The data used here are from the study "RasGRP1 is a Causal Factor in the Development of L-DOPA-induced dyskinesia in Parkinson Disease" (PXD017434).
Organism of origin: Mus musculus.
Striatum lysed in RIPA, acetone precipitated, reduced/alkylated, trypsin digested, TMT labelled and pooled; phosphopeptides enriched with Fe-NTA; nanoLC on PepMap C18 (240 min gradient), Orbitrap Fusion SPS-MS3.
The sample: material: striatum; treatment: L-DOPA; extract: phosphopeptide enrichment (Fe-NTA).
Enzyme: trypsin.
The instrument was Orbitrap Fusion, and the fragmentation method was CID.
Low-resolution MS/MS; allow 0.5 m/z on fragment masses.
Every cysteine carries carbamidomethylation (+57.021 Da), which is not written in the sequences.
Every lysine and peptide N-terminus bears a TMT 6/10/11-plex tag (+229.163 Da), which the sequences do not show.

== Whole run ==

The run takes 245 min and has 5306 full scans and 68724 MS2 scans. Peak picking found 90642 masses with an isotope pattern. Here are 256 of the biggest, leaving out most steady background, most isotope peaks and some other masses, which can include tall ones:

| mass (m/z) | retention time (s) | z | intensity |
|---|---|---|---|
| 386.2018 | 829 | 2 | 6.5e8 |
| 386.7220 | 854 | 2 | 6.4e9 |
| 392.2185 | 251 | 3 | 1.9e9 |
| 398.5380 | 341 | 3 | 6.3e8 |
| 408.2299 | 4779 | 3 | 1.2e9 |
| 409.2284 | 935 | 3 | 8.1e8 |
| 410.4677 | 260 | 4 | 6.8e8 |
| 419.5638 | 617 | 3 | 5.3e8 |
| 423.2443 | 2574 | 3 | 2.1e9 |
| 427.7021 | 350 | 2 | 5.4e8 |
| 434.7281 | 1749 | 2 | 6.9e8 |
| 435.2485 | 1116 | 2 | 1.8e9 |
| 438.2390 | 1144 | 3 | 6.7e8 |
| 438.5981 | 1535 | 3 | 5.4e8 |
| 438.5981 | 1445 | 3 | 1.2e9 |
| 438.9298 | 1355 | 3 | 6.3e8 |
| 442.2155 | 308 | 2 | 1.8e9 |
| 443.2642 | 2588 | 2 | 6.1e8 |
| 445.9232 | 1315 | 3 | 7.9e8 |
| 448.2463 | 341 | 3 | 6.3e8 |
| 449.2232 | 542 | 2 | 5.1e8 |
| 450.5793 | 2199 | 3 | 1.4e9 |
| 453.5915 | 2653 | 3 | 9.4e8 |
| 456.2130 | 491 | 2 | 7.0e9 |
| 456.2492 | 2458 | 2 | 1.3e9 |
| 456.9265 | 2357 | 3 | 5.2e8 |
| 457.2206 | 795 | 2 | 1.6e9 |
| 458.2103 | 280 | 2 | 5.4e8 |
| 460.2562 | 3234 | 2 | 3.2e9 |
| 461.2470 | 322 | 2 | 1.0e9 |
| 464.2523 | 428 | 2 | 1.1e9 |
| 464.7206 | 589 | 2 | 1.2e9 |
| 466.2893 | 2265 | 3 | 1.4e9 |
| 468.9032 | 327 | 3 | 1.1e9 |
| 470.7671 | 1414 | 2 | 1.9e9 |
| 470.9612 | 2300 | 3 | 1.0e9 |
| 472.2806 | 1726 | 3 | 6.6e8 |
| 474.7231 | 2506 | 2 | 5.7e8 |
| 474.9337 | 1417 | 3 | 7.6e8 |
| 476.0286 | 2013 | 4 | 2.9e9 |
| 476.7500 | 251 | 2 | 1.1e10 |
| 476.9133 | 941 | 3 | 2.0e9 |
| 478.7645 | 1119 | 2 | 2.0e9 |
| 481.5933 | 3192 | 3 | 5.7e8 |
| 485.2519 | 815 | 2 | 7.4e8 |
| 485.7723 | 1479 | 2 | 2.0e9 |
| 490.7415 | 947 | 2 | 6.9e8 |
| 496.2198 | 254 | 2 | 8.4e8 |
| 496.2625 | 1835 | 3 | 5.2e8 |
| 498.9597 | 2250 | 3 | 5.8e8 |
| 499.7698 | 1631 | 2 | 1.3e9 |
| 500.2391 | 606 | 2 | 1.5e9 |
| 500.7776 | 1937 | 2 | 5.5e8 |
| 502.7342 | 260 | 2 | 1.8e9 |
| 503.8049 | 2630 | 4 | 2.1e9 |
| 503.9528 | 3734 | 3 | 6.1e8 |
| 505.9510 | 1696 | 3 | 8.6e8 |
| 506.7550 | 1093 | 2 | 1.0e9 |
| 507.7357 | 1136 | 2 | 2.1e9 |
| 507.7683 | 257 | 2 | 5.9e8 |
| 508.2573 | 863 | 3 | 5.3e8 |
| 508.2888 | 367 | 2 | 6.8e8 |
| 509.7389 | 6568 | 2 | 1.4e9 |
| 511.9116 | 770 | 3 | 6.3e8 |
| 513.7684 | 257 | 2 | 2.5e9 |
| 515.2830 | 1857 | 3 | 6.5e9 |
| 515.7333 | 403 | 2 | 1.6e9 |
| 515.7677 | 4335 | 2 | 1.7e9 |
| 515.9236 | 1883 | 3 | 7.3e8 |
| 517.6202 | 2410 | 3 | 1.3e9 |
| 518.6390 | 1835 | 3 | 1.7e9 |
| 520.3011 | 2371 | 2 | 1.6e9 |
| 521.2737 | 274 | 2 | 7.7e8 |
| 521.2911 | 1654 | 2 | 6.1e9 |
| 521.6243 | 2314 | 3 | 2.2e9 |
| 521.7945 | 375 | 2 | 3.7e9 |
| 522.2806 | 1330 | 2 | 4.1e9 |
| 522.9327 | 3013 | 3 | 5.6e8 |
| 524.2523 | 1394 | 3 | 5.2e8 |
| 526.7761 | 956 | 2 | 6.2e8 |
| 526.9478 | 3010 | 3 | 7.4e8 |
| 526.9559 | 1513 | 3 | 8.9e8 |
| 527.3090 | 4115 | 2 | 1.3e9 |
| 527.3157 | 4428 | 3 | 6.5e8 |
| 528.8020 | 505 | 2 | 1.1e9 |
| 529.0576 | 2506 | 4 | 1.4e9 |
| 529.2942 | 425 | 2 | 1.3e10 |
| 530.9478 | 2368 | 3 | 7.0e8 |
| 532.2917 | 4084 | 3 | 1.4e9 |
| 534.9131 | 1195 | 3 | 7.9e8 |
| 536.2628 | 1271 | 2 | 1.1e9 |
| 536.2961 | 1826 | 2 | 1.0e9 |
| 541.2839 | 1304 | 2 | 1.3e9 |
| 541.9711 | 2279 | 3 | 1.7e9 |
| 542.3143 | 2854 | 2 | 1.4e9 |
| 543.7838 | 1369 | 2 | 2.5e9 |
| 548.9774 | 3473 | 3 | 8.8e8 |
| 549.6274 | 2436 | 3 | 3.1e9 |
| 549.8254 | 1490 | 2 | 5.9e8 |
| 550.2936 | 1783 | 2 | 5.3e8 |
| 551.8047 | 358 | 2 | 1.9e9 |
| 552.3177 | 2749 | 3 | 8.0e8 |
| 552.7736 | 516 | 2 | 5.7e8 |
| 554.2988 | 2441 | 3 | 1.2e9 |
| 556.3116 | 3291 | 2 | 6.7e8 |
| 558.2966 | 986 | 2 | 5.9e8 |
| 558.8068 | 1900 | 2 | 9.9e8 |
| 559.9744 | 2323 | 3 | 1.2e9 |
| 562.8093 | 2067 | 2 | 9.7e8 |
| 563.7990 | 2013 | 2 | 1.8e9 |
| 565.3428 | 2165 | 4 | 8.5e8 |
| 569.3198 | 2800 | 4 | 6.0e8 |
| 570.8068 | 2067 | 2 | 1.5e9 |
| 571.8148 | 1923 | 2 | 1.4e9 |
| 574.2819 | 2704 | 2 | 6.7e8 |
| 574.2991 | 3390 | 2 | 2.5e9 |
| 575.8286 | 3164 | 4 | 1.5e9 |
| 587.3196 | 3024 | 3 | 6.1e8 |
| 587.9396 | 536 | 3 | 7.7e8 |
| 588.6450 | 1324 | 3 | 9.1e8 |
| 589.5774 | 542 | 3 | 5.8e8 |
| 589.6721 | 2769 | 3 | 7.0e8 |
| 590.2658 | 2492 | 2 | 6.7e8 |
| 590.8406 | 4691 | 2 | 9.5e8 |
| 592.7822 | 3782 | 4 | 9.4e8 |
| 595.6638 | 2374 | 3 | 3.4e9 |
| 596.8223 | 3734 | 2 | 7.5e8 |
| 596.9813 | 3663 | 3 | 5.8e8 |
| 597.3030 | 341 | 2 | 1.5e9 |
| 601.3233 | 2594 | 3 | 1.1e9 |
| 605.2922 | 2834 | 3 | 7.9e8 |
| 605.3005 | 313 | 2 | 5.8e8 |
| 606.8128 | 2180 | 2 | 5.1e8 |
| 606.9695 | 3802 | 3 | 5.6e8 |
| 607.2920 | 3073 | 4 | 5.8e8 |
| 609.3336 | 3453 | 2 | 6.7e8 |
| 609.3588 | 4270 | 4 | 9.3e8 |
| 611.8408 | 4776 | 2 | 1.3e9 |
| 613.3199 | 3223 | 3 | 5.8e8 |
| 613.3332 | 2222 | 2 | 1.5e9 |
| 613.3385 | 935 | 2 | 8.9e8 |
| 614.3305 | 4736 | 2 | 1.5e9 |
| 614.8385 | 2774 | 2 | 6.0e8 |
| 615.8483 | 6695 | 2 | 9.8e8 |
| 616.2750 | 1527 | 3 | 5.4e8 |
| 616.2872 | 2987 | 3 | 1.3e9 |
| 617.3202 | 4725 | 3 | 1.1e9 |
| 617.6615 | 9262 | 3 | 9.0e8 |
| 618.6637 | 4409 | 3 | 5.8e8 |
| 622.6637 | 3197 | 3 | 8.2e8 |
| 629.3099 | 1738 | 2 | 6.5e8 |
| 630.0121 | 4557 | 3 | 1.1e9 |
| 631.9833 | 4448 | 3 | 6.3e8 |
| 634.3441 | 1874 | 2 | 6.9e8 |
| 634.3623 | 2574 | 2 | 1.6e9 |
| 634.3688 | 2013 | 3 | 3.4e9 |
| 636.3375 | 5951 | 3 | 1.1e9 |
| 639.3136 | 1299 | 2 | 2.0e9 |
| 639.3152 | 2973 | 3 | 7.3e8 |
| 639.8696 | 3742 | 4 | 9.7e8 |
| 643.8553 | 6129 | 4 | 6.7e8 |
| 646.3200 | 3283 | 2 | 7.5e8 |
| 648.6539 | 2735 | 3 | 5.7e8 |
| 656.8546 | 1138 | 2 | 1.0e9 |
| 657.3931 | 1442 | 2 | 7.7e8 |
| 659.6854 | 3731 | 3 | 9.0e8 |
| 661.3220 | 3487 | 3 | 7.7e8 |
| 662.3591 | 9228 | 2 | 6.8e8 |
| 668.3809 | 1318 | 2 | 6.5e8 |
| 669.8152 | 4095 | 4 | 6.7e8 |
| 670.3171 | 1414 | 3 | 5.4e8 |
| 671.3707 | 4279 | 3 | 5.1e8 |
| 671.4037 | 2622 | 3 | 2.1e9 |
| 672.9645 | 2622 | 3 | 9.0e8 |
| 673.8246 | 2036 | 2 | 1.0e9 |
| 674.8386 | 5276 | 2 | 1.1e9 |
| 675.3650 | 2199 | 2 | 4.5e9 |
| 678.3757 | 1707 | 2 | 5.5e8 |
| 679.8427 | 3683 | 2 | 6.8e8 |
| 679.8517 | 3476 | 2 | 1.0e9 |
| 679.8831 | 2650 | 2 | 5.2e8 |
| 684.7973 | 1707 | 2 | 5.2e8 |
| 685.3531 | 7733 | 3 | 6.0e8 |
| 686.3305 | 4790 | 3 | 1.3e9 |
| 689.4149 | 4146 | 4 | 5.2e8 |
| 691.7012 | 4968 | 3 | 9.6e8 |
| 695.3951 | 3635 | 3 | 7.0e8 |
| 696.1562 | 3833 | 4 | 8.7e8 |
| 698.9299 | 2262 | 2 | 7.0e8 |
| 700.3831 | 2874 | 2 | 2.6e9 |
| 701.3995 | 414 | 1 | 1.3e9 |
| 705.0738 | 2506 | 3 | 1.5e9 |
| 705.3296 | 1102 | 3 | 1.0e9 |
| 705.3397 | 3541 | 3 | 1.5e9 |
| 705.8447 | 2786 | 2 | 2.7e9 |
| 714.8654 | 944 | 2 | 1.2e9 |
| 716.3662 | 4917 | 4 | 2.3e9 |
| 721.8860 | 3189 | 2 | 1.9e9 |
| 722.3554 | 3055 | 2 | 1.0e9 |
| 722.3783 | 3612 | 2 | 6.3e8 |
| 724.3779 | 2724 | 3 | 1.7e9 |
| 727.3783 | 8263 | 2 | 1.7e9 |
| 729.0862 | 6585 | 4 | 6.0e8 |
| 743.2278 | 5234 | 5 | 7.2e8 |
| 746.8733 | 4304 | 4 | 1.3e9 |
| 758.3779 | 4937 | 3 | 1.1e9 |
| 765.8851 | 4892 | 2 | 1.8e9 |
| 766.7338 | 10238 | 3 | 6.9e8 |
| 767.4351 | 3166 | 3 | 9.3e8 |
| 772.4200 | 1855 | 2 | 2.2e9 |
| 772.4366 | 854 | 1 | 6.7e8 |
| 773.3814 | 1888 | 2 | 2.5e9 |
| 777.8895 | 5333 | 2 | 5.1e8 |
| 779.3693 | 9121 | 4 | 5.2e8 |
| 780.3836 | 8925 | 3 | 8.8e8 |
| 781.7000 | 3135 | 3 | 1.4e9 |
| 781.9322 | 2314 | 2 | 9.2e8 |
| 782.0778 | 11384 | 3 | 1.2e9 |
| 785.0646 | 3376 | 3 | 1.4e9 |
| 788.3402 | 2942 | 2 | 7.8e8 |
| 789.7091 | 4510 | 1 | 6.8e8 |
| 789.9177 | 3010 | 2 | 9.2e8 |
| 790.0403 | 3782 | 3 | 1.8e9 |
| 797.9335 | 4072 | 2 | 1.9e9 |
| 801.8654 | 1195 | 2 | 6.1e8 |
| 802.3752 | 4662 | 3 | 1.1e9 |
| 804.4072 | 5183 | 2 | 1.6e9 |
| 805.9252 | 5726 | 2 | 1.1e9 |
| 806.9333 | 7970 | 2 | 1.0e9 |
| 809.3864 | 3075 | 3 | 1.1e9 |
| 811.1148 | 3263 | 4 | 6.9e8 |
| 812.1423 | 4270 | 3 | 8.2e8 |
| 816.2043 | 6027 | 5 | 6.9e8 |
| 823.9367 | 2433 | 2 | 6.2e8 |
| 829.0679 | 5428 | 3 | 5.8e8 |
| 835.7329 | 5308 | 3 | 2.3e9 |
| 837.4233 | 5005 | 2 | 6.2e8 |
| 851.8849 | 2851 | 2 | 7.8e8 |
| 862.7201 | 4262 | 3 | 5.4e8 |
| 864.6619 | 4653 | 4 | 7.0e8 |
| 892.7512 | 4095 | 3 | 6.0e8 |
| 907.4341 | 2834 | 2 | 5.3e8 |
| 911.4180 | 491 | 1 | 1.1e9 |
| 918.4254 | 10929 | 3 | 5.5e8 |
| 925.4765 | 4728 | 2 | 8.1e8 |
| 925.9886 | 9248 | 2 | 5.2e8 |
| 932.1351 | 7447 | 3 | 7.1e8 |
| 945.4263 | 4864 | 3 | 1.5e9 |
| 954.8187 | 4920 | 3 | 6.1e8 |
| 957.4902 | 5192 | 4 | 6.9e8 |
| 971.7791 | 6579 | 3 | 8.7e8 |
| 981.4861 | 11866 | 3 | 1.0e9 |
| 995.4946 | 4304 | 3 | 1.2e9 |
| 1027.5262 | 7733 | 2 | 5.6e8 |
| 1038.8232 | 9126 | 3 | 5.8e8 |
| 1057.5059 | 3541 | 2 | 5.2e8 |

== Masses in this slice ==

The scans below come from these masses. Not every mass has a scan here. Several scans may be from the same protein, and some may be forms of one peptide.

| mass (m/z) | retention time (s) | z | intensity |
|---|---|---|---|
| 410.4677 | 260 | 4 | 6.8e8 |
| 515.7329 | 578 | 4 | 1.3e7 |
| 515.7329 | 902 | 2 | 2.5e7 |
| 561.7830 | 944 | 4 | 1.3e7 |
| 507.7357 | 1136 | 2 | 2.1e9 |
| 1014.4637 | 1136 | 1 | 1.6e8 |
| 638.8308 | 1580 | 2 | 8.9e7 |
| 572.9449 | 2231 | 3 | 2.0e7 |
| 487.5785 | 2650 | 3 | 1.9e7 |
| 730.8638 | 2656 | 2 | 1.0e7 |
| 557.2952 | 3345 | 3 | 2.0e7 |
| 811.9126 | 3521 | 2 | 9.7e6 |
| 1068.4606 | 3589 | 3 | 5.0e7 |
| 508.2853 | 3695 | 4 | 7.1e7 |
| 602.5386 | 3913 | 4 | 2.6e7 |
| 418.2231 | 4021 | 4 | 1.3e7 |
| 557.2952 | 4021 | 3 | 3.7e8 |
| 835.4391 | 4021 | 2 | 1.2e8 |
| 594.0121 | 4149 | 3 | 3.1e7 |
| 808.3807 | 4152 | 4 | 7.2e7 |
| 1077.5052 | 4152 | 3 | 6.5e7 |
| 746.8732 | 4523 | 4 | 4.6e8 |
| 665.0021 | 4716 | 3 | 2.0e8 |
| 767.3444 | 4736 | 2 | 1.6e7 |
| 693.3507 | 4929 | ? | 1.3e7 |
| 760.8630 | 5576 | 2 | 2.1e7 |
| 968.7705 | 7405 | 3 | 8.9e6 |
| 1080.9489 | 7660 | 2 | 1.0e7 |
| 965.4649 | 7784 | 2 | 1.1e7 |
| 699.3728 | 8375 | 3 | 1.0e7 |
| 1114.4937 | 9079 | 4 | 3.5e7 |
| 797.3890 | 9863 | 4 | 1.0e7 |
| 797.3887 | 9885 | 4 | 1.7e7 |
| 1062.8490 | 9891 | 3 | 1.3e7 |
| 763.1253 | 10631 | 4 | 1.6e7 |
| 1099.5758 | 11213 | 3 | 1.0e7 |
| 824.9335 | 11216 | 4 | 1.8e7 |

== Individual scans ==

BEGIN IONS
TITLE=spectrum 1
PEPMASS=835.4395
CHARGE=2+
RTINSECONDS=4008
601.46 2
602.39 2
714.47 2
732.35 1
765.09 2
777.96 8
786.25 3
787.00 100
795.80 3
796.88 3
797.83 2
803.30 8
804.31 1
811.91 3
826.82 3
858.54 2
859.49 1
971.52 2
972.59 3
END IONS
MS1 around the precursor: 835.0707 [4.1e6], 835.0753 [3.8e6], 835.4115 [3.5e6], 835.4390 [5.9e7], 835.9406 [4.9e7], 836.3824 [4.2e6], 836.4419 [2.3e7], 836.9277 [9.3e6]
Match: TTHYGS[+79.9663]LPQK
Confidence in the match: 60%
Close rivals: TT[+79.9663]HYGSLPQK (confidence 15%); T[+79.9663]THYGSLPQK (confidence 10%)
These differ only in where the modification sits.
Assigned peaks for the leading candidate: 601.46 y3, 858.54 b6-H3PO4, 971.52 b7-H3PO4, 859.49 b6-H3PO4 iso1

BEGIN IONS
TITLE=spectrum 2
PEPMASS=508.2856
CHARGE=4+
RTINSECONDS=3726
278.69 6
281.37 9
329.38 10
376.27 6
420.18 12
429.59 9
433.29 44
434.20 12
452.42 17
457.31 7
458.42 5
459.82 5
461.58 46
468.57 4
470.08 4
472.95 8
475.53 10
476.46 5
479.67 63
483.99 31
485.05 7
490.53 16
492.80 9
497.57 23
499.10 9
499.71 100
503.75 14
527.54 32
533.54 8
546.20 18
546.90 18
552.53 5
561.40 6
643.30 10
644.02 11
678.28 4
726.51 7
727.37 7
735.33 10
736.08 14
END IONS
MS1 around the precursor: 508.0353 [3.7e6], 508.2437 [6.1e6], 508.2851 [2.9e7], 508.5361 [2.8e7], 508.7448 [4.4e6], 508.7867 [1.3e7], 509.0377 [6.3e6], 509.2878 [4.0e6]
Match: NIVTPRT[+79.9663]PPPSQGK
Confidence in the match: 50%
Close rivals: NIVT[+79.9663]PRTPPPSQGK (confidence 40%); NIVTPRTPPPS[+79.9663]QGK (confidence 5%)
These differ only in where the modification sits.
Assigned peaks for the leading candidate: 376.27 y1, 433.29 y2, 561.40 y3, 281.37 y3 2+, 457.31 b2, 735.33 b11 2+, 497.57 b7-H3PO4 2+, 546.20 b7 2+ or b8-H3PO4 2+, 643.30 b9 2+ or b10-H3PO4 2+, 483.99 parent-H3PO4 4+, 434.20 y2 iso1

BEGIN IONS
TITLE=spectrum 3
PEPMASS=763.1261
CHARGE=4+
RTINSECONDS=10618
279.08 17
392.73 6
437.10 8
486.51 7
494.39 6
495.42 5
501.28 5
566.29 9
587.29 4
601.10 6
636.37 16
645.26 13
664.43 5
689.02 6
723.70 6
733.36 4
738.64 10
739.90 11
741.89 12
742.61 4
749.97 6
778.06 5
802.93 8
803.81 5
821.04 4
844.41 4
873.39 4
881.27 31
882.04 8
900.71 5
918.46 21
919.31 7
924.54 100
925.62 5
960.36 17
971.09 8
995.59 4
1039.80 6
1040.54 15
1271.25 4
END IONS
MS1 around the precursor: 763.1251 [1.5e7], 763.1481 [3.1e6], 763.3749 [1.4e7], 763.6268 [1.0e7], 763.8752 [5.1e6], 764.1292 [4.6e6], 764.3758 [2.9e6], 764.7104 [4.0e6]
Match: QLAEEEPM[+15.9949]DTDQGSTVLSAIQSEVAR
Confidence in the match: 60%
Assigned peaks: 873.39 y8, 437.10 y8 2+, 960.36 y9, 881.27 y17 2+

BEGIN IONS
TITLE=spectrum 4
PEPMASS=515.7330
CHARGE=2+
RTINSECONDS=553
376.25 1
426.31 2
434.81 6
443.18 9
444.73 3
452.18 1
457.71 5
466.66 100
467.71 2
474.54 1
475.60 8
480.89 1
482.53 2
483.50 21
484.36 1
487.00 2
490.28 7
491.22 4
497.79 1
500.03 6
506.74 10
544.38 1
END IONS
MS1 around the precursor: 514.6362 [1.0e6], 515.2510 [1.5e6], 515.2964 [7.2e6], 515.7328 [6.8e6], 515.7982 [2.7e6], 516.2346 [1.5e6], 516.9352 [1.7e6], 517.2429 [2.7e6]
Match: SGS[+79.9663]PM[+15.9949]AR
Confidence in the match: 50%
Close rivals: S[+79.9663]GSPM[+15.9949]AR (confidence 10%)
These differ only in where the modification sits.
Assigned peaks for the leading candidate: 490.28 y4, 443.18 b3-H3PO4, 466.66 parent-H3PO4 2+, 506.74 parent-H2O 2+

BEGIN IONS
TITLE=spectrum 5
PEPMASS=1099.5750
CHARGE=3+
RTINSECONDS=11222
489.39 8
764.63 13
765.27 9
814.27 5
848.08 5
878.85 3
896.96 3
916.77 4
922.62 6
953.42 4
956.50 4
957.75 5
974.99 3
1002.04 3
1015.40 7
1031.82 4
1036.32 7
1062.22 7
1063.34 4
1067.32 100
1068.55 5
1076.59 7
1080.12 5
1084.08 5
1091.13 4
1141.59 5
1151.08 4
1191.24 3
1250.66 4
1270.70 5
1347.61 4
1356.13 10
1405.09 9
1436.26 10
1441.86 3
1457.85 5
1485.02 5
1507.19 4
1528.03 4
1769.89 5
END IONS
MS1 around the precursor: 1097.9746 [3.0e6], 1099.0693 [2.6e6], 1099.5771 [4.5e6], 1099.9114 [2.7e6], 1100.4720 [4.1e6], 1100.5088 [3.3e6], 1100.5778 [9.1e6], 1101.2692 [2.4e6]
Match: VPLLFSDEEDS[+79.9663]EVPSGVKPEDLK
Confidence in the match: 75%
Close rivals: VPLLFS[+79.9663]DEEDSEVPSGVKPEDLK (confidence 15%)
These differ only in where the modification sits.
Assigned peaks for the leading candidate: 489.39 y2, 1528.03 y10, 764.63 y10 2+, 814.27 y11 2+, 878.85 y12 2+, 1084.08 y15 2+, 1436.26 y21 2+, 1485.02 y22 2+, 1769.89 b13, 1405.09 b21 2+, 1356.13 b21-H3PO4 2+, 1067.32 parent-H3PO4 3+

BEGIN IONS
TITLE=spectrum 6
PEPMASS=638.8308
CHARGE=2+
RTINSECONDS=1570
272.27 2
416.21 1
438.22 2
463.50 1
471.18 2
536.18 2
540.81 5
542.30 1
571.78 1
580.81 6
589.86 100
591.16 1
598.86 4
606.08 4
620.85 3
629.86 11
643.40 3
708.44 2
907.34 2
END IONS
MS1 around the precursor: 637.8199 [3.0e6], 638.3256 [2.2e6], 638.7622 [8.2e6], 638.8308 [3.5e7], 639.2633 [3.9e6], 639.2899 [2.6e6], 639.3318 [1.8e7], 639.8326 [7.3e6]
Match: TAS[+79.9663]ASSSK
Confidence in the match: 75%
Close rivals: T[+79.9663]ASASSSK (confidence 10%)
These differ only in where the modification sits.
Assigned peaks for the leading candidate: 708.44 y5, 471.18 b3-H3PO4, 542.30 b4-H3PO4, 589.86 parent-H3PO4 2+, 629.86 parent-H2O 2+

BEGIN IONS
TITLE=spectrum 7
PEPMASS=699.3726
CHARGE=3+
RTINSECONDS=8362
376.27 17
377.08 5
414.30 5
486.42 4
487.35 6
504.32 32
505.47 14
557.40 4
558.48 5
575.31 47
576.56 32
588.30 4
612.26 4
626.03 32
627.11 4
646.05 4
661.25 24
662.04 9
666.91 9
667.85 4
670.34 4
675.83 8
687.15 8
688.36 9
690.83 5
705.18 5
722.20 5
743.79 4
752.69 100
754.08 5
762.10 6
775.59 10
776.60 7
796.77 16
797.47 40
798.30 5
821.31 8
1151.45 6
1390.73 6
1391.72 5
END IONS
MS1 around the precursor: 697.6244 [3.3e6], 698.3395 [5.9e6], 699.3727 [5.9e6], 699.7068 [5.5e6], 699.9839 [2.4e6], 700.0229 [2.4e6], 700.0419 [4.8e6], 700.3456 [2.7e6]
Match: VS[+79.9663]PEVGSADVASIAQK
Confidence in the match: 90%
Close rivals: VSPEVGS[+79.9663]ADVASIAQK (confidence 10%)
These differ only in where the modification sits.
Assigned peaks for the leading candidate: 376.27 y1, 504.32 y2, 575.31 y3, 688.36 y4, 775.59 y5, 752.69 y13 2+, 722.20 b4, 821.31 b5, 1151.45 b9, 626.03 b10 2+, 661.25 b11 2+, 796.77 b14 2+, 487.35 y2-NH3, 670.34 y4-H2O, 612.26 b11-H3PO4 2+, 666.91 parent-H3PO4 3+, 377.08 y1 iso1, 505.47 y2 iso1

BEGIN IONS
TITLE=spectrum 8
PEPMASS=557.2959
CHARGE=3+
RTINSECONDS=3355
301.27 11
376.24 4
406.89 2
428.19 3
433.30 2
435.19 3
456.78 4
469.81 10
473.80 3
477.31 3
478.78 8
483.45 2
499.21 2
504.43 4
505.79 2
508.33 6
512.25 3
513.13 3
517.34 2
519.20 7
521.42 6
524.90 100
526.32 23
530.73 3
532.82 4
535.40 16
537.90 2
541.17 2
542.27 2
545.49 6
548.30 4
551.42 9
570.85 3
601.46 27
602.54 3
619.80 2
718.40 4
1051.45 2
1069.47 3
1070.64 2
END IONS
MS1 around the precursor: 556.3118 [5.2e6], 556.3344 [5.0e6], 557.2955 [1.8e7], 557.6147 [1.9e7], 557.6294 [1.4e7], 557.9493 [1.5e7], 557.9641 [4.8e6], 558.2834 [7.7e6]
Match: TTHY[+79.9663]GSLPQK
Confidence in the match: 80%
Close rivals: TT[+79.9663]HYGSLPQK (confidence 5%)
These differ only in where the modification sits.
Assigned peaks for the leading candidate: 376.24 y1, 504.43 y2, 601.46 y3, 301.27 y3 2+, 435.19 b5 2+, 478.78 b6 2+, 1069.47 b7, 535.40 b7 2+, 469.81 b6-H2O 2+, 526.32 b7-H2O 2+, 602.54 y3 iso1, 1070.64 b7 iso1

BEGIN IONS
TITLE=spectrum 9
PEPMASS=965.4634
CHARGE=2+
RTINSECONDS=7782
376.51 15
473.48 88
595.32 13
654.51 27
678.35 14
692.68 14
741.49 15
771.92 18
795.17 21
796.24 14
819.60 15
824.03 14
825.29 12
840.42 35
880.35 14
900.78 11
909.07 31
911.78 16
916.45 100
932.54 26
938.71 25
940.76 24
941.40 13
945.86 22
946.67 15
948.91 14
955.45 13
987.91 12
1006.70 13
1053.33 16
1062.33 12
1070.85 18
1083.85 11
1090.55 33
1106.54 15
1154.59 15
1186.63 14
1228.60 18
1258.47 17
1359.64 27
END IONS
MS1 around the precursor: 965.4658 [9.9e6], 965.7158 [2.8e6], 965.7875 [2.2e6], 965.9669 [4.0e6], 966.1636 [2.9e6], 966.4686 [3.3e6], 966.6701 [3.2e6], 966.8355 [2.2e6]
Match: none found

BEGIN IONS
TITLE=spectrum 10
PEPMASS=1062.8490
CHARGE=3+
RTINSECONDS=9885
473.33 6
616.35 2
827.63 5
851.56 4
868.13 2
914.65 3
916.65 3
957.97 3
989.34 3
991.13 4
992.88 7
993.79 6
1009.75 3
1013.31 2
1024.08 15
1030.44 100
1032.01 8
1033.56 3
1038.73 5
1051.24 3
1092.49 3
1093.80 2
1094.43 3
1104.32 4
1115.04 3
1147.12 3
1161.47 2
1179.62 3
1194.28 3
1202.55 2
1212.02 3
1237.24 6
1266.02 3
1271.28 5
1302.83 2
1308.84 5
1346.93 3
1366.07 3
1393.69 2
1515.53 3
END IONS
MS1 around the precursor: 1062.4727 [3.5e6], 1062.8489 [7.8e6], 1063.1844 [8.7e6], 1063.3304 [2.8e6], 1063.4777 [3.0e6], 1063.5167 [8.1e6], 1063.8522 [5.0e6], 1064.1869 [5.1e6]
Match: GLFS[+79.9663]DEEDSEDLFSSQSSSKPK
Confidence in the match: 90%
Assigned peaks: 473.33 y2, 1393.69 y9, 827.63 y11 2+, 1115.04 y16 2+, 1237.24 y18 2+, 1202.55 b8, 616.35 b4-H3PO4, 989.34 b7-H3PO4, 1515.53 b11-H2O, 1308.84 b20-H3PO4 2+, 1030.44 parent-H3PO4 3+

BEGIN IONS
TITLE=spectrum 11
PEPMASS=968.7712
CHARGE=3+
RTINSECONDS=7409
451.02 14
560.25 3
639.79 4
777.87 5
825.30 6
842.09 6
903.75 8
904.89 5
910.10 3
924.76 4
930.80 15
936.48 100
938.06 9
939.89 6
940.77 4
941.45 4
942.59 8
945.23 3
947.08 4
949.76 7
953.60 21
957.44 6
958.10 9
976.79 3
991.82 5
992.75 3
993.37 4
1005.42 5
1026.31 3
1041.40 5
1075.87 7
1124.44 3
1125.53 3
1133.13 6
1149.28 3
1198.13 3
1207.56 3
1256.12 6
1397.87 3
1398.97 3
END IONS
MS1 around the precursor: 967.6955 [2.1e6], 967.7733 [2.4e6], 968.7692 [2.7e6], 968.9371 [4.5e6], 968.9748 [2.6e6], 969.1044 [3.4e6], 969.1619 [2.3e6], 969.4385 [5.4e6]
Match: KVVDY[+79.9663]SQFQESDDADEDYGR
Confidence in the match: 30%
Assigned peaks: 825.30 y7, 451.02 b4 2+, 1198.13 b16 2+

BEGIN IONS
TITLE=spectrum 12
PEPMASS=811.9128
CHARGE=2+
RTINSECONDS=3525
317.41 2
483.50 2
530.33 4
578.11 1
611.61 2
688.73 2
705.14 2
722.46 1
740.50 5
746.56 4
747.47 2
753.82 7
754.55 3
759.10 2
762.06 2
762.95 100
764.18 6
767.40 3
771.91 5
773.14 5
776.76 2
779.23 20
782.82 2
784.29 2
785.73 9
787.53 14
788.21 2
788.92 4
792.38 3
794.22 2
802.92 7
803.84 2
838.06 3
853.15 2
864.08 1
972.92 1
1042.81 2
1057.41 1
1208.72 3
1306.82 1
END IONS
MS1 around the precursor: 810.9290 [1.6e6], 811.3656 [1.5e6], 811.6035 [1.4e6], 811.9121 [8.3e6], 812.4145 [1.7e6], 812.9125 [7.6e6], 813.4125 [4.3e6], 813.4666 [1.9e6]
Match: SPS[+79.9663]QEPSAPGK
Confidence in the match: 80%
Close rivals: S[+79.9663]PSQEPSAPGK (confidence 20%)
These differ only in where the modification sits.
Assigned peaks for the leading candidate: 530.33 y3, 785.73 y6, 767.40 y6-H2O, 1208.72 y10-H3PO4, 483.50 b3-H3PO4, 611.61 b4-H3PO4, 740.50 b5-H3PO4, 762.95 parent-H3PO4 2+, 802.92 parent-H2O 2+

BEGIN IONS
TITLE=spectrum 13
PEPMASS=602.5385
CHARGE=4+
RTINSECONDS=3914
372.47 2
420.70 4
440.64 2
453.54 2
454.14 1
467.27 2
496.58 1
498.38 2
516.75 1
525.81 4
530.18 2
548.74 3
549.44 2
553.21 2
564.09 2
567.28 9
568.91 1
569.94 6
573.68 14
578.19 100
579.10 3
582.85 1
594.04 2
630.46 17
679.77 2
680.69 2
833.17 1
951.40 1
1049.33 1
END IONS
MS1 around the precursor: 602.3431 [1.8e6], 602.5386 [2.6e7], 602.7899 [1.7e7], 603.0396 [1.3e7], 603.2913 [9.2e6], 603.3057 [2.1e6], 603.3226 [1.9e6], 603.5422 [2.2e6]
Match: GYTS[+79.9663]DSEVYTDHGRPGK
Confidence in the match: 45%
Close rivals: GYT[+79.9663]SDSEVYTDHGRPGK (confidence 30%); GYTSDS[+79.9663]EVYTDHGRPGK (confidence 20%)
These differ only in where the modification sits.
Assigned peaks for the leading candidate: 530.18 y3, 548.74 y8 2+, 630.46 y9 2+, 420.70 y9 3+, 679.77 y10 2+, 594.04 b14-H3PO4 3+, 578.19 parent-H3PO4 4+

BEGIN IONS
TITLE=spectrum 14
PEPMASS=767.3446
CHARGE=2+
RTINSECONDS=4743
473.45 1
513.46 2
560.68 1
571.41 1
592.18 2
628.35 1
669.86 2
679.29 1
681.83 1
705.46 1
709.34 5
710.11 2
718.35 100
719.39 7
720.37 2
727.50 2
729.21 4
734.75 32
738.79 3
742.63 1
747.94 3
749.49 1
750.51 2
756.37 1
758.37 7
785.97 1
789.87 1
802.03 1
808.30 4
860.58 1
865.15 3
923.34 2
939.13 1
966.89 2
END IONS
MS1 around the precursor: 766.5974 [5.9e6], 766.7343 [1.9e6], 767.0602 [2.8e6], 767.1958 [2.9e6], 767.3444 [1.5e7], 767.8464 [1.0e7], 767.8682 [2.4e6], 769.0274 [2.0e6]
Match: TLS[+79.9663]DESLCSGR
Confidence in the match: 65%
Close rivals: T[+79.9663]LSDESLCSGR (confidence 20%)
These differ only in where the modification sits.
Assigned peaks for the leading candidate: 808.30 y7, 923.34 y8, 628.35 b4-H3PO4, 718.35 parent-H3PO4 2+, 758.37 parent-H2O 2+

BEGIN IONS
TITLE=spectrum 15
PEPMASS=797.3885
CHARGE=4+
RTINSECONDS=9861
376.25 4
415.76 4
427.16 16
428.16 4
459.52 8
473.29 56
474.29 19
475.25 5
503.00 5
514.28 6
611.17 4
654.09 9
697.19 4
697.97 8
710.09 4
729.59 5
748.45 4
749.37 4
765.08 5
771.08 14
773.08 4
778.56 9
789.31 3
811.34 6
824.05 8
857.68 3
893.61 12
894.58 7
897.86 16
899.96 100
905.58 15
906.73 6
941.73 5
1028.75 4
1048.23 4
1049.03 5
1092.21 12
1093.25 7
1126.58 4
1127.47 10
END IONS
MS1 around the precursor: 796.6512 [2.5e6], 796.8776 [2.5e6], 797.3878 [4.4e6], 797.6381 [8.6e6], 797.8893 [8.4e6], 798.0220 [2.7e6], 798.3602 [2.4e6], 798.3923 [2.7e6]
Match: GLFSDEEDS[+79.9663]EDLFSSQSSSKPK
Confidence in the match: 65%
Close rivals: GLFS[+79.9663]DEEDSEDLFSSQSSSKPK (confidence 10%); GLFSDEEDSEDLFS[+79.9663]SQSSSKPK (confidence 5%)
These differ only in where the modification sits.
Assigned peaks for the leading candidate: 376.25 y1, 473.29 y2, 415.76 y3 2+, 459.52 y4 2+, 503.00 y5 2+, 654.09 y8 2+, 771.08 y10 2+, 749.37 b5, 824.05 b12 2+, 897.86 b13 2+, 1092.21 b17 2+, 1126.58 b18-H2O 2+, 474.29 y2 iso1

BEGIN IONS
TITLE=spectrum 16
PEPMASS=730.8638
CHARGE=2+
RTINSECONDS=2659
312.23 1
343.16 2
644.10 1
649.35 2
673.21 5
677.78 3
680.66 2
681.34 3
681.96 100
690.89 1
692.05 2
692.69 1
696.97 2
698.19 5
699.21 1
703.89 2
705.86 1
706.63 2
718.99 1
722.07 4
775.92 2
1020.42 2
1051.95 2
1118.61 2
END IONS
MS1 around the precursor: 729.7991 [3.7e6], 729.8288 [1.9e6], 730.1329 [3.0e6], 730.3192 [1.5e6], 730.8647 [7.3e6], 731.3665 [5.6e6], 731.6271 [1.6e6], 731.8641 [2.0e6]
Match: IPNANVSGS[+79.9663]HR
Confidence in the match: 50%
Close rivals: IPNANVS[+79.9663]GSHR (confidence 40%)
These differ only in where the modification sits.
Assigned peaks for the leading candidate: 1118.61 y10, 343.16 b1, 1020.42 y10-H3PO4, 681.96 parent-H3PO4 2+

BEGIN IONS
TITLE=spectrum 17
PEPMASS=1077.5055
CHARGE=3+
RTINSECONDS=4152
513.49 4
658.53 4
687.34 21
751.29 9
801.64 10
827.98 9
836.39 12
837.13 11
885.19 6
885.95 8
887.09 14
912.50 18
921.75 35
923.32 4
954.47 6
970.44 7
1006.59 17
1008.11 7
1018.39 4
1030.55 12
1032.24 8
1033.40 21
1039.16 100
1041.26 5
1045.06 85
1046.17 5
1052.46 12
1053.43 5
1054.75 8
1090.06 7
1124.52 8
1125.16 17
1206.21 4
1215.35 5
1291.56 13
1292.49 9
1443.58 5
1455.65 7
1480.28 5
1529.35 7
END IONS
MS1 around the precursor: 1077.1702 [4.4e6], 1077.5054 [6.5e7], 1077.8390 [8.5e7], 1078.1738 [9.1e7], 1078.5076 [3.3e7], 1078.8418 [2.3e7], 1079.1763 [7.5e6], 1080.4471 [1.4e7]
Match: AKPAAQSEEETATS[+79.9663]PAAS[+79.9663]PTPQSAER
Confidence in the match: 65%
Close rivals: AKPAAQSEEETATS[+79.9663]PAASPT[+79.9663]PQSAER (confidence 20%)
These differ only in where the modification sits.
Assigned peaks for the leading candidate: 687.34 y6, 1052.46 y9, 1291.56 y12, 658.53 b2, 836.39 b12 2+, 887.09 b13 2+, 1090.06 b17 2+, 954.47 y9-H3PO4, 921.75 b14-H3PO4 2+, 1041.26 b17-H3PO4 2+, 1124.52 b18-H3PO4 2+, 1045.06 parent-H3PO4 3+, 1053.43 y9 iso1, 1292.49 y12 iso1

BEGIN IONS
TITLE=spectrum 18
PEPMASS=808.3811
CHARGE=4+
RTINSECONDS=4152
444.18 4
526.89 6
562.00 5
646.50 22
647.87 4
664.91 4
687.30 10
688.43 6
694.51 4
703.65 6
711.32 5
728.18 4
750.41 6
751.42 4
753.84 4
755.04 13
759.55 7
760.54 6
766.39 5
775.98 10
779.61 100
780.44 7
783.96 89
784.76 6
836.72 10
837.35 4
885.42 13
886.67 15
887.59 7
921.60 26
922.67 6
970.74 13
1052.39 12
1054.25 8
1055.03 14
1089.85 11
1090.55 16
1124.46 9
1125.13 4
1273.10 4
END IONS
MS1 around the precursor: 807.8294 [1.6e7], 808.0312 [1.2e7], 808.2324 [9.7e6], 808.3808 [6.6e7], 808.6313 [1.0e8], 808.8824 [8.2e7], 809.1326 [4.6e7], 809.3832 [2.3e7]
Match: AKPAAQSEEETATS[+79.9663]PAAS[+79.9663]PTPQSAER
Confidence in the match: 70%
Close rivals: AKPAAQSEEETAT[+79.9663]SPAAS[+79.9663]PTPQSAER (confidence 5%)
These differ only in where the modification sits.
Assigned peaks for the leading candidate: 687.30 y6, 885.42 y8, 1052.39 y9, 526.89 y9 2+, 646.50 y12 2+, 750.41 b10 2+, 836.72 b12 2+, 970.74 b14 2+, 1089.85 b17 2+, 444.18 y4-H2O, 921.60 b14-H3PO4 2+, 1124.46 b18-H3PO4 2+, 783.96 parent-H3PO4 4+, 688.43 y6 iso1

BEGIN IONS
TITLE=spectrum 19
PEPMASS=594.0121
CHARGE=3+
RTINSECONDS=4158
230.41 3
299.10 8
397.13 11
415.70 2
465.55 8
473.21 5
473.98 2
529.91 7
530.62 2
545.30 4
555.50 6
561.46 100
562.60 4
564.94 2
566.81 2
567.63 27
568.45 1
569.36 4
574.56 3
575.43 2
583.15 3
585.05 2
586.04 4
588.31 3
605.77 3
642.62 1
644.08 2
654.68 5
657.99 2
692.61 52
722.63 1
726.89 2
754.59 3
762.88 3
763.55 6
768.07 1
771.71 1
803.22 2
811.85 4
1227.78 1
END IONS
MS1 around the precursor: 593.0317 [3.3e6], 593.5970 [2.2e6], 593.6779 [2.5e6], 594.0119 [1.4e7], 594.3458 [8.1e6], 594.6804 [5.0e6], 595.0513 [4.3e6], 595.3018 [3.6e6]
Match: S[+79.9663]PVEEVKPK
Confidence in the match: 75%
Close rivals: S[+79.9663]VLLLVCNVPK (confidence 20%)
The fragments do not clearly separate these candidates.
Assigned peaks for the leading candidate: 473.21 y2, 415.70 y3 2+, 465.55 y4 2+, 529.91 y5 2+, 644.08 y7 2+, 692.61 y8 2+, 397.13 b1, 605.77 b7-H3PO4 2+, 561.46 parent-H3PO4 3+, 588.31 parent-H2O 3+

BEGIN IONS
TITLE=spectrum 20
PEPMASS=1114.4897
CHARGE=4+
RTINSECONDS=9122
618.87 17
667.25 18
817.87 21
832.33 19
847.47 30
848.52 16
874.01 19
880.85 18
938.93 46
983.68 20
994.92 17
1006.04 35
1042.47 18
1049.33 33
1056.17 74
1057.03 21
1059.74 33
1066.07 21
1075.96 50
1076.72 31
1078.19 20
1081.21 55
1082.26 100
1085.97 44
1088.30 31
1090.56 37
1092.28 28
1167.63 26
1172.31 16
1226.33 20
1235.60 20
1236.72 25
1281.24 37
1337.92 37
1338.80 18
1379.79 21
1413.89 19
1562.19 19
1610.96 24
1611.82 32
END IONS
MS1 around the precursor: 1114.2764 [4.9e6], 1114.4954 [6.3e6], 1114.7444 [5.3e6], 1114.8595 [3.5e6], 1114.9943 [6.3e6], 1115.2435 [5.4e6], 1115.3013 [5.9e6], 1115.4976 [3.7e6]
Match: LGNDSASANIT[+79.9663]IVESNDLT[+79.9663]TGM[+15.9949]SASTERPYVSSES[+79.9663]PIR
Confidence in the match: 20%
Close rivals: LGNDSASANIT[+79.9663]IVESNDLTTGM[+15.9949]SAS[+79.9663]TERPYVSSES[+79.9663]PIR (confidence 15%)
These differ only in where the modification sits.
Assigned peaks for the leading candidate: 1075.96 y19 2+, 1337.92 y23 2+, 1059.74 b9, 1042.47 b9-NH3

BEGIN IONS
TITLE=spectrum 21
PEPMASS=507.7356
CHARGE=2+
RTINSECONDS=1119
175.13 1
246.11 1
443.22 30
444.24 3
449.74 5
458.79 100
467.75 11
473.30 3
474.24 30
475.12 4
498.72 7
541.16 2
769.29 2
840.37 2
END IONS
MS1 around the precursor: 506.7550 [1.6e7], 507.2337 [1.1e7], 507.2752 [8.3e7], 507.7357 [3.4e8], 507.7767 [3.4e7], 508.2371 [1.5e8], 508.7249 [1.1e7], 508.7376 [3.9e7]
Match: SGS[+79.9663]PMAR
Confidence in the match: 85%
Close rivals: S[+79.9663]GSPMAR (confidence 10%)
These differ only in where the modification sits.
Assigned peaks for the leading candidate: 175.13 y1, 246.11 y2, 474.24 y4, 541.16 b3, 769.29 b5, 840.37 b6, 443.22 b3-H3PO4, 458.79 parent-H3PO4 2+, 498.72 parent-H2O 2+, 444.24 b3-H3PO4 iso1, 475.12 y4 iso1

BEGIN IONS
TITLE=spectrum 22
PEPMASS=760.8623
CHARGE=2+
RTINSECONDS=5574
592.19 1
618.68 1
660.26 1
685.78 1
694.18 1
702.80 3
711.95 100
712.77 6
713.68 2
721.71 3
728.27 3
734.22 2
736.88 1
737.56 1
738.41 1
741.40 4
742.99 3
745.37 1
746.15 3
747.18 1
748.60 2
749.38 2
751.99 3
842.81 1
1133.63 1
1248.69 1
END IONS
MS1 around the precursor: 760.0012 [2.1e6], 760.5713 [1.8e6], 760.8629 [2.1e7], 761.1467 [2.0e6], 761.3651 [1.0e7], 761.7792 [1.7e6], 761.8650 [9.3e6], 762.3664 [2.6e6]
Match: YSTIS[+79.9663]LQEDR
Confidence in the match: 55%
Close rivals: YS[+79.9663]TISLQEDR (confidence 25%); YST[+79.9663]ISLQEDR (confidence 15%)
These differ only in where the modification sits.
Assigned peaks for the leading candidate: 1133.63 b8-H3PO4, 1248.69 b9-H3PO4, 711.95 parent-H3PO4 2+, 751.99 parent-H2O 2+

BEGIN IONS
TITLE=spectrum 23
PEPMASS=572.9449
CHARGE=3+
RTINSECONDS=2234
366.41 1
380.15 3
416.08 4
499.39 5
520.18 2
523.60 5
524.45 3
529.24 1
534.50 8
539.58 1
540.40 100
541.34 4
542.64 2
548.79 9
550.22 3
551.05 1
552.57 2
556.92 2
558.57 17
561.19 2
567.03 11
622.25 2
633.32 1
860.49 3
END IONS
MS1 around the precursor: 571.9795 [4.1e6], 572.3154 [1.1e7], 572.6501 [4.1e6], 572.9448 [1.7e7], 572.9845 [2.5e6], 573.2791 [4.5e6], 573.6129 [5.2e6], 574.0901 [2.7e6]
Match: S[+79.9663]HSVHGGLLGAGCR
Confidence in the match: 50%
Close rivals: SHS[+79.9663]VHGGLLGAGCR (confidence 35%)
These differ only in where the modification sits.
Assigned peaks for the leading candidate: 520.18 y5, 633.32 y6, 860.49 y9, 499.39 y10 2+, 548.79 y11 2+, 542.64 b8 2+, 622.25 b4-H3PO4, 380.15 b5-H3PO4 2+, 550.22 b9-H3PO4 2+, 540.40 parent-H3PO4 3+, 567.03 parent-H2O 3+

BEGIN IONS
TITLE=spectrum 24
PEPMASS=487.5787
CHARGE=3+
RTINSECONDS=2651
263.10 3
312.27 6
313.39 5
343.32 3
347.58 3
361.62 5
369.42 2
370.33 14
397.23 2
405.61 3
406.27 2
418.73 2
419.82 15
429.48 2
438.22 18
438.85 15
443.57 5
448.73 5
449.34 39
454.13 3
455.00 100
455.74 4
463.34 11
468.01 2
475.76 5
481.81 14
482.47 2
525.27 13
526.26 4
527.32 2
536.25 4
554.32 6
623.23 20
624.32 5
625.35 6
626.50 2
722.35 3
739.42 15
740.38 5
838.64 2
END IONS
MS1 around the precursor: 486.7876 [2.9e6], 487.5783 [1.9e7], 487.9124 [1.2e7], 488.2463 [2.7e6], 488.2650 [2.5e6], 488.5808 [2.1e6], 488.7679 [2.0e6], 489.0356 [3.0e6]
Match: IPNANVSGS[+79.9663]HR
Confidence in the match: 95%
Assigned peaks: 623.23 y5, 418.73 y7 2+, 343.32 b1, 554.32 b3, 625.35 b4, 739.42 b5, 370.33 b5 2+, 838.64 b6, 419.82 b6 2+, 463.34 b7 2+, 438.22 y4-H3PO4, 525.27 y5-H3PO4, 263.10 y5-H3PO4 2+, 455.00 parent-H3PO4 3+, 481.81 parent-H2O 3+, 626.50 b4 iso1, 740.38 b5 iso1

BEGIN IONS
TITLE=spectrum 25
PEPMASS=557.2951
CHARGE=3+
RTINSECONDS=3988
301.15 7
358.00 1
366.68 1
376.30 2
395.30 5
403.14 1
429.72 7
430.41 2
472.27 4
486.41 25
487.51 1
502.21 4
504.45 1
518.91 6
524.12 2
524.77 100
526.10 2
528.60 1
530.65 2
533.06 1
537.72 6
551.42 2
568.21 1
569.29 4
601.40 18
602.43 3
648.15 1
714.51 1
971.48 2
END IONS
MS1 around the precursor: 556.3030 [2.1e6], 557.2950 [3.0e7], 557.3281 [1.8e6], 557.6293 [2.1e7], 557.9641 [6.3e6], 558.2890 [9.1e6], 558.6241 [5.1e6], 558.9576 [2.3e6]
Match: TTHYGS[+79.9663]LPQK
Confidence in the match: 99%
Assigned peaks: 376.30 y1, 601.40 y3, 301.15 y3 2+, 569.29 b3, 395.30 b5 2+, 502.21 y7-H3PO4 2+, 429.72 b6-H3PO4 2+, 971.48 b7-H3PO4, 486.41 b7-H3PO4 2+ or y2-H2O, 524.77 parent-H3PO4 3+, 602.43 y3 iso1

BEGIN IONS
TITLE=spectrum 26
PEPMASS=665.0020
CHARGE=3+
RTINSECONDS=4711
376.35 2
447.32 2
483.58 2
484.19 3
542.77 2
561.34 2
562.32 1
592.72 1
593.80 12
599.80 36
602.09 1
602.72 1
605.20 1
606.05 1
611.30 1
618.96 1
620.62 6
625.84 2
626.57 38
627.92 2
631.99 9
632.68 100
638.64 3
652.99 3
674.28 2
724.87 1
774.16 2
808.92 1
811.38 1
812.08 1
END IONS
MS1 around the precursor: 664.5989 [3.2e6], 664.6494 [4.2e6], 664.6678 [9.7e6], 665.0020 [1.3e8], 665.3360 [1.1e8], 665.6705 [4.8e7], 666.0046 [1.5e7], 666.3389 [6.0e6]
Match: TPLSNS[+79.9663]RSS[+79.9663]LNAK
Confidence in the match: 25%
Close rivals: T[+79.9663]PLSNSRSS[+79.9663]LNAK (confidence 20%); TPLSNS[+79.9663]RS[+79.9663]SLNAK (confidence 20%); T[+79.9663]PLSNSRS[+79.9663]SLNAK (confidence 15%)
These differ only in where the modification sits.
Assigned peaks for the leading candidate: 561.34 y3, 626.57 y8 2+, 484.19 b7-H3PO4 2+, 632.68 parent-H3PO4 3+

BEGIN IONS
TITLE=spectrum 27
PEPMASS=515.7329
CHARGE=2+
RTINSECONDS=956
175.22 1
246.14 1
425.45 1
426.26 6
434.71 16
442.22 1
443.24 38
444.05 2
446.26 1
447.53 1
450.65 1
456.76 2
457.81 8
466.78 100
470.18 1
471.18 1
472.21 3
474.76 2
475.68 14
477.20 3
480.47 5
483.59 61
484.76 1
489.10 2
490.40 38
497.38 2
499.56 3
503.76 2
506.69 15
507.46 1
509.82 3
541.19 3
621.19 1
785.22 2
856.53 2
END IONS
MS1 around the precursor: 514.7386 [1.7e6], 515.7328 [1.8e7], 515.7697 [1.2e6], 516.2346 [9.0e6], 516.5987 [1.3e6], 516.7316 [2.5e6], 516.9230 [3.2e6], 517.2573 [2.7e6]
Match: SGS[+79.9663]PM[+15.9949]AR
Confidence in the match: 80%
Close rivals: S[+79.9663]GSPM[+15.9949]AR (confidence 10%)
These differ only in where the modification sits.
Assigned peaks for the leading candidate: 490.40 y4, 541.19 b3, 472.21 y4-H2O, 443.24 b3-H3PO4, 466.78 parent-H3PO4 2+, 506.69 parent-H2O 2+, 444.05 b3-H3PO4 iso1

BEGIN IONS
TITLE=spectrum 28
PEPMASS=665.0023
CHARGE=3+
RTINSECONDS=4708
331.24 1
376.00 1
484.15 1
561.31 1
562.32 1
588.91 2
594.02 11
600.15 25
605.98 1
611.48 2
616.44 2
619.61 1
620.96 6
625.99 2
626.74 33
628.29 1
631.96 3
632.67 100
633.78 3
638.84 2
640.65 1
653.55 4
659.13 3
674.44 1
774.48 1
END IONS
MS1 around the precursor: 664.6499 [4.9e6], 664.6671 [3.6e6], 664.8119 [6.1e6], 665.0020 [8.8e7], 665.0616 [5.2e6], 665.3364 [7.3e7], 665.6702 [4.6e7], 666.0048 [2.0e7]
Match: TPLSNS[+79.9663]RSS[+79.9663]LNAK
Confidence in the match: 25%
Close rivals: TPLSNS[+79.9663]RS[+79.9663]SLNAK (confidence 25%); TPLS[+79.9663]NSRSS[+79.9663]LNAK (confidence 10%); TPLS[+79.9663]NSRS[+79.9663]SLNAK (confidence 10%)
These differ only in where the modification sits.
Assigned peaks for the leading candidate: 626.74 y8 2+, 632.67 parent-H3PO4 3+, 659.13 parent-H2O 3+

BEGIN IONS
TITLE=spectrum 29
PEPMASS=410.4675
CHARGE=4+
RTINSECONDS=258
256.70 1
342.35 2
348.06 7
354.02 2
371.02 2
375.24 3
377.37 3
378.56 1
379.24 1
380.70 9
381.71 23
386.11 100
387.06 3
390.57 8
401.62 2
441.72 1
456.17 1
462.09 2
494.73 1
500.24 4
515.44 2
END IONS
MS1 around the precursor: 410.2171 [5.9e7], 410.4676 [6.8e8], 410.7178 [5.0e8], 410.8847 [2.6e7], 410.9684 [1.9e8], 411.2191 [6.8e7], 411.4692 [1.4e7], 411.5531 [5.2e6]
Match: RGS[+79.9663]GKDSHTR
Confidence in the match: 75%
Close rivals: RGSGKDS[+79.9663]HTR (confidence 5%)
These differ only in where the modification sits.
Assigned peaks for the leading candidate: 500.24 y4, 515.44 y7 2+, 380.70 b6 3+, 386.11 parent-H3PO4 4+

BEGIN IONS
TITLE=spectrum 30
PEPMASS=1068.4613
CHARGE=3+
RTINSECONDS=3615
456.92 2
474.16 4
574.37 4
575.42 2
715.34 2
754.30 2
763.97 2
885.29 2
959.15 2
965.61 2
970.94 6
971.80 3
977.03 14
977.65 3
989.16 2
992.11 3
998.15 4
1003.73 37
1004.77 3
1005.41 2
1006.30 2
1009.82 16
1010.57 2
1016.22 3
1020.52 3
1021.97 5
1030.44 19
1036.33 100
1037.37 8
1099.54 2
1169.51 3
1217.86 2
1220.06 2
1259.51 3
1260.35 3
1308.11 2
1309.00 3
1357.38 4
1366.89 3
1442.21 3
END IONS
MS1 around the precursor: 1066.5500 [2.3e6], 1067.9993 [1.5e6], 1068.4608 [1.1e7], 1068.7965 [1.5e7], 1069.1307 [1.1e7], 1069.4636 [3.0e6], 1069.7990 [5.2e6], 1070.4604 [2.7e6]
Match: no confident match

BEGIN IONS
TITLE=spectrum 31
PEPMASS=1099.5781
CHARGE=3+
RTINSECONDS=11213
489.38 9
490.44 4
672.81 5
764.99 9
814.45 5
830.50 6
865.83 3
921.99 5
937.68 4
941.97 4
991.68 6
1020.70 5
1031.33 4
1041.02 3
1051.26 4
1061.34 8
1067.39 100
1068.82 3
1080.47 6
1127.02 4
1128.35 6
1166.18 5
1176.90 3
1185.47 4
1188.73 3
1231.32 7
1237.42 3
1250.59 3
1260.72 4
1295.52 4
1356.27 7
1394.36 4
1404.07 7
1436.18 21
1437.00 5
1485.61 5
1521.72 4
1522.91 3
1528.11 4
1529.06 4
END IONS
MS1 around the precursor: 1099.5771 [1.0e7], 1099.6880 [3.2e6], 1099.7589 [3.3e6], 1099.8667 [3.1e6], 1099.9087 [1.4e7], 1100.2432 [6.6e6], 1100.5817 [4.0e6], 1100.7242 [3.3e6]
Match: VPLLFS[+79.9663]DEEDSEVPSGVKPEDLK
Confidence in the match: 85%
Assigned peaks: 489.38 y2, 830.50 y5, 1528.11 y10, 921.99 y13 2+, 1166.18 y17 2+, 1436.18 y21 2+, 1185.47 b18-H3PO4 2+, 1067.39 parent-H3PO4 3+, 490.44 y2 iso1, 1529.06 y10 iso1

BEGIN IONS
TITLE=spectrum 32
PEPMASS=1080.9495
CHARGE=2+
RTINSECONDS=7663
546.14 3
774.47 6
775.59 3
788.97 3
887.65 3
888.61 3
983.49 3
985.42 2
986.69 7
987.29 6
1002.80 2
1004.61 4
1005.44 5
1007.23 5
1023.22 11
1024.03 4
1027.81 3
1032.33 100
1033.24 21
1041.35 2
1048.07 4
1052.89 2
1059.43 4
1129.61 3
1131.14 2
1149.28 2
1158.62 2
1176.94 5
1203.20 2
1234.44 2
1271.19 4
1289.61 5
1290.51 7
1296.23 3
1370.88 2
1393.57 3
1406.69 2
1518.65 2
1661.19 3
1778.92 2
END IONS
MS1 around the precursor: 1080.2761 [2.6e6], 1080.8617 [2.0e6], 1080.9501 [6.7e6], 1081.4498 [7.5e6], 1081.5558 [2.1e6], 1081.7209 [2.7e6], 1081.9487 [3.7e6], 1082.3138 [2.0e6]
Match: SCS[+79.9663]LDLGDTGGCYGYAR
Confidence in the match: 50%
Close rivals: S[+79.9663]CSLDLGDTGGCYGYAR (confidence 40%)
These differ only in where the modification sits.
Assigned peaks for the leading candidate: 1004.61 y9, 1289.61 y12, 985.42 b6, 986.69 y9-H2O, 1158.62 y11-H2O, 774.47 b5-H3PO4, 887.65 b6-H3PO4, 1129.61 a8, 1032.33 parent-H3PO4 2+, 775.59 b5-H3PO4 iso1

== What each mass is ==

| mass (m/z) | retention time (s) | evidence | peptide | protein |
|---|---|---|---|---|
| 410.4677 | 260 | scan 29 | RGS[+79.9663]GKDSHTR (site uncertain) | Mbp |
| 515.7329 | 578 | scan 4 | SGS[+79.9663]PM[+15.9949]AR (only a guess) | Mbp, if the peptide is right |
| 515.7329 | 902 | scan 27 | SGS[+79.9663]PM[+15.9949]AR (site uncertain) | Mbp |
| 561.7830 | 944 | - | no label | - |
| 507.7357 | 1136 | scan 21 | SGS[+79.9663]PMAR (site uncertain) | Mbp |
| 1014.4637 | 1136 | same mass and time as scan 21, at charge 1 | SGS[+79.9663]PMAR (site uncertain) | Mbp |
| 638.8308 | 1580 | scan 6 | TAS[+79.9663]ASSSK (site uncertain) | Hycc2 |
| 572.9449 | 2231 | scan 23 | S[+79.9663]HSVHGGLLGAGCR (site uncertain) | Lrfn4 |
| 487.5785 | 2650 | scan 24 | IPNANVSGS[+79.9663]HR | Kcnd2 |
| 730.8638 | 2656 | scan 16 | IPNANVSGS[+79.9663]HR (site uncertain) | Kcnd2 |
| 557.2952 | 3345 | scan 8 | TTHY[+79.9663]GSLPQK (site uncertain) | Mbp |
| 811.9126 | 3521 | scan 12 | SPS[+79.9663]QEPSAPGK (site uncertain) | Eif3b |
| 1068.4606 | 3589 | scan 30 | no label | - |
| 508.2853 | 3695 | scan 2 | NIVTPRT[+79.9663]PPPSQGK (site uncertain) | Mbp |
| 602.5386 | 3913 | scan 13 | GYTS[+79.9663]DSEVYTDHGRPGK (site uncertain) | Gbf1 |
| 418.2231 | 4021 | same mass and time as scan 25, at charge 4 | TTHYGS[+79.9663]LPQK | Mbp |
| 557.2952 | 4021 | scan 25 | TTHYGS[+79.9663]LPQK | Mbp |
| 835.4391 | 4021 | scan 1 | TTHYGS[+79.9663]LPQK (site uncertain) | Mbp |
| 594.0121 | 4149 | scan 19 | S[+79.9663]PVEEVKPK (uncertain) | - |
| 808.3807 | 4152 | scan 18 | AKPAAQSEEETATS[+79.9663]PAAS[+79.9663]PTPQSAER (uncertain) | Eif3b, if the peptide is right |
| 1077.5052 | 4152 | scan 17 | AKPAAQSEEETATS[+79.9663]PAAS[+79.9663]PTPQSAER (site uncertain) | Eif3b |
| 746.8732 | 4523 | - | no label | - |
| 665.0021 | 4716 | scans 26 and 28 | TPLSNS[+79.9663]RSS[+79.9663]LNAK (only a guess) | Kcnd2, if the peptide is right |
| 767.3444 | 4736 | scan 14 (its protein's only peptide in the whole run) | TLS[+79.9663]DESLCSGR (site uncertain) | Sipa1l3 (rests on one peptide) |
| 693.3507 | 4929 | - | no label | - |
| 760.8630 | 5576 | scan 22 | YSTIS[+79.9663]LQEDR (site uncertain) | Hycc2 |
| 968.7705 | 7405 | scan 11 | KVVDY[+79.9663]SQFQESDDADEDYGR (only a guess) | Nucks1, if the peptide is right |
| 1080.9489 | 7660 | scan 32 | SCS[+79.9663]LDLGDTGGCYGYAR (site uncertain) | Lrfn4 |
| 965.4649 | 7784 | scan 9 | no label | - |
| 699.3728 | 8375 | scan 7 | VS[+79.9663]PEVGSADVASIAQK (site uncertain) | Washc2 |
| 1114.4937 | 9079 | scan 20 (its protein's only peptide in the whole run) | LGNDSASANIT[+79.9663]IVESNDLT[+79.9663]TGM[+15.9949]SASTERPYVSSES[+79.9663]PIR (only a guess) | Nrg1, if the peptide is right (rests on one peptide) |
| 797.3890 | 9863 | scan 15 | GLFSDEEDS[+79.9663]EDLFSSQSSSKPK (site uncertain) | Washc2 |
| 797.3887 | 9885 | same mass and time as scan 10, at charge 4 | GLFS[+79.9663]DEEDSEDLFSSQSSSKPK | Washc2 |
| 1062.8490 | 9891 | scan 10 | GLFS[+79.9663]DEEDSEDLFSSQSSSKPK | Washc2 |
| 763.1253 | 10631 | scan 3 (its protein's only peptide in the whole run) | QLAEEEPM[+15.9949]DTDQGSTVLSAIQSEVAR (uncertain) | Uchl5, if the peptide is right (rests on one peptide) |
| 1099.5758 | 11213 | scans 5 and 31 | VPLLFS[+79.9663]DEEDSEVPSGVKPEDLK | Washc2 |
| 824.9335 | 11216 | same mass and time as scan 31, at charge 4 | VPLLFS[+79.9663]DEEDSEVPSGVKPEDLK | Washc2 |

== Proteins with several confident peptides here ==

- Scans 1, 2, 8, 21, 25, 27 and 29: 4 peptides of Myelin basic protein (Mbp, P04370). These scans cover residues 186-205, 223-236 and 243-249 of its 250 residues. Scan 4 may belong here too.
- Scans 5, 7, 10, 15 and 31: 3 peptides of WASH complex subunit 2 (Washc2, Q6PGL7). These scans cover residues 530-551, 718-740 and 746-761 of its 1334 residues.
- Scans 6 and 22: 2 peptides of Hyccin 2 (Hycc2, Q8C729). These scans cover residues 448-455 and 487-496 of its 530 residues.
- Scans 12 and 17: 2 peptides of Eukaryotic translation initiation factor 3 subunit B (Eif3b, Q8JZQ9). These scans cover residues 62-98 of its 803 residues. Scan 18 may belong here too.
- Scans 23 and 32: 2 peptides of Leucine-rich repeat and fibronectin type-III domain-containing protein 4 (Lrfn4, Q80XU8). These scans cover residues 583-599 and 609-622 of its 636 residues.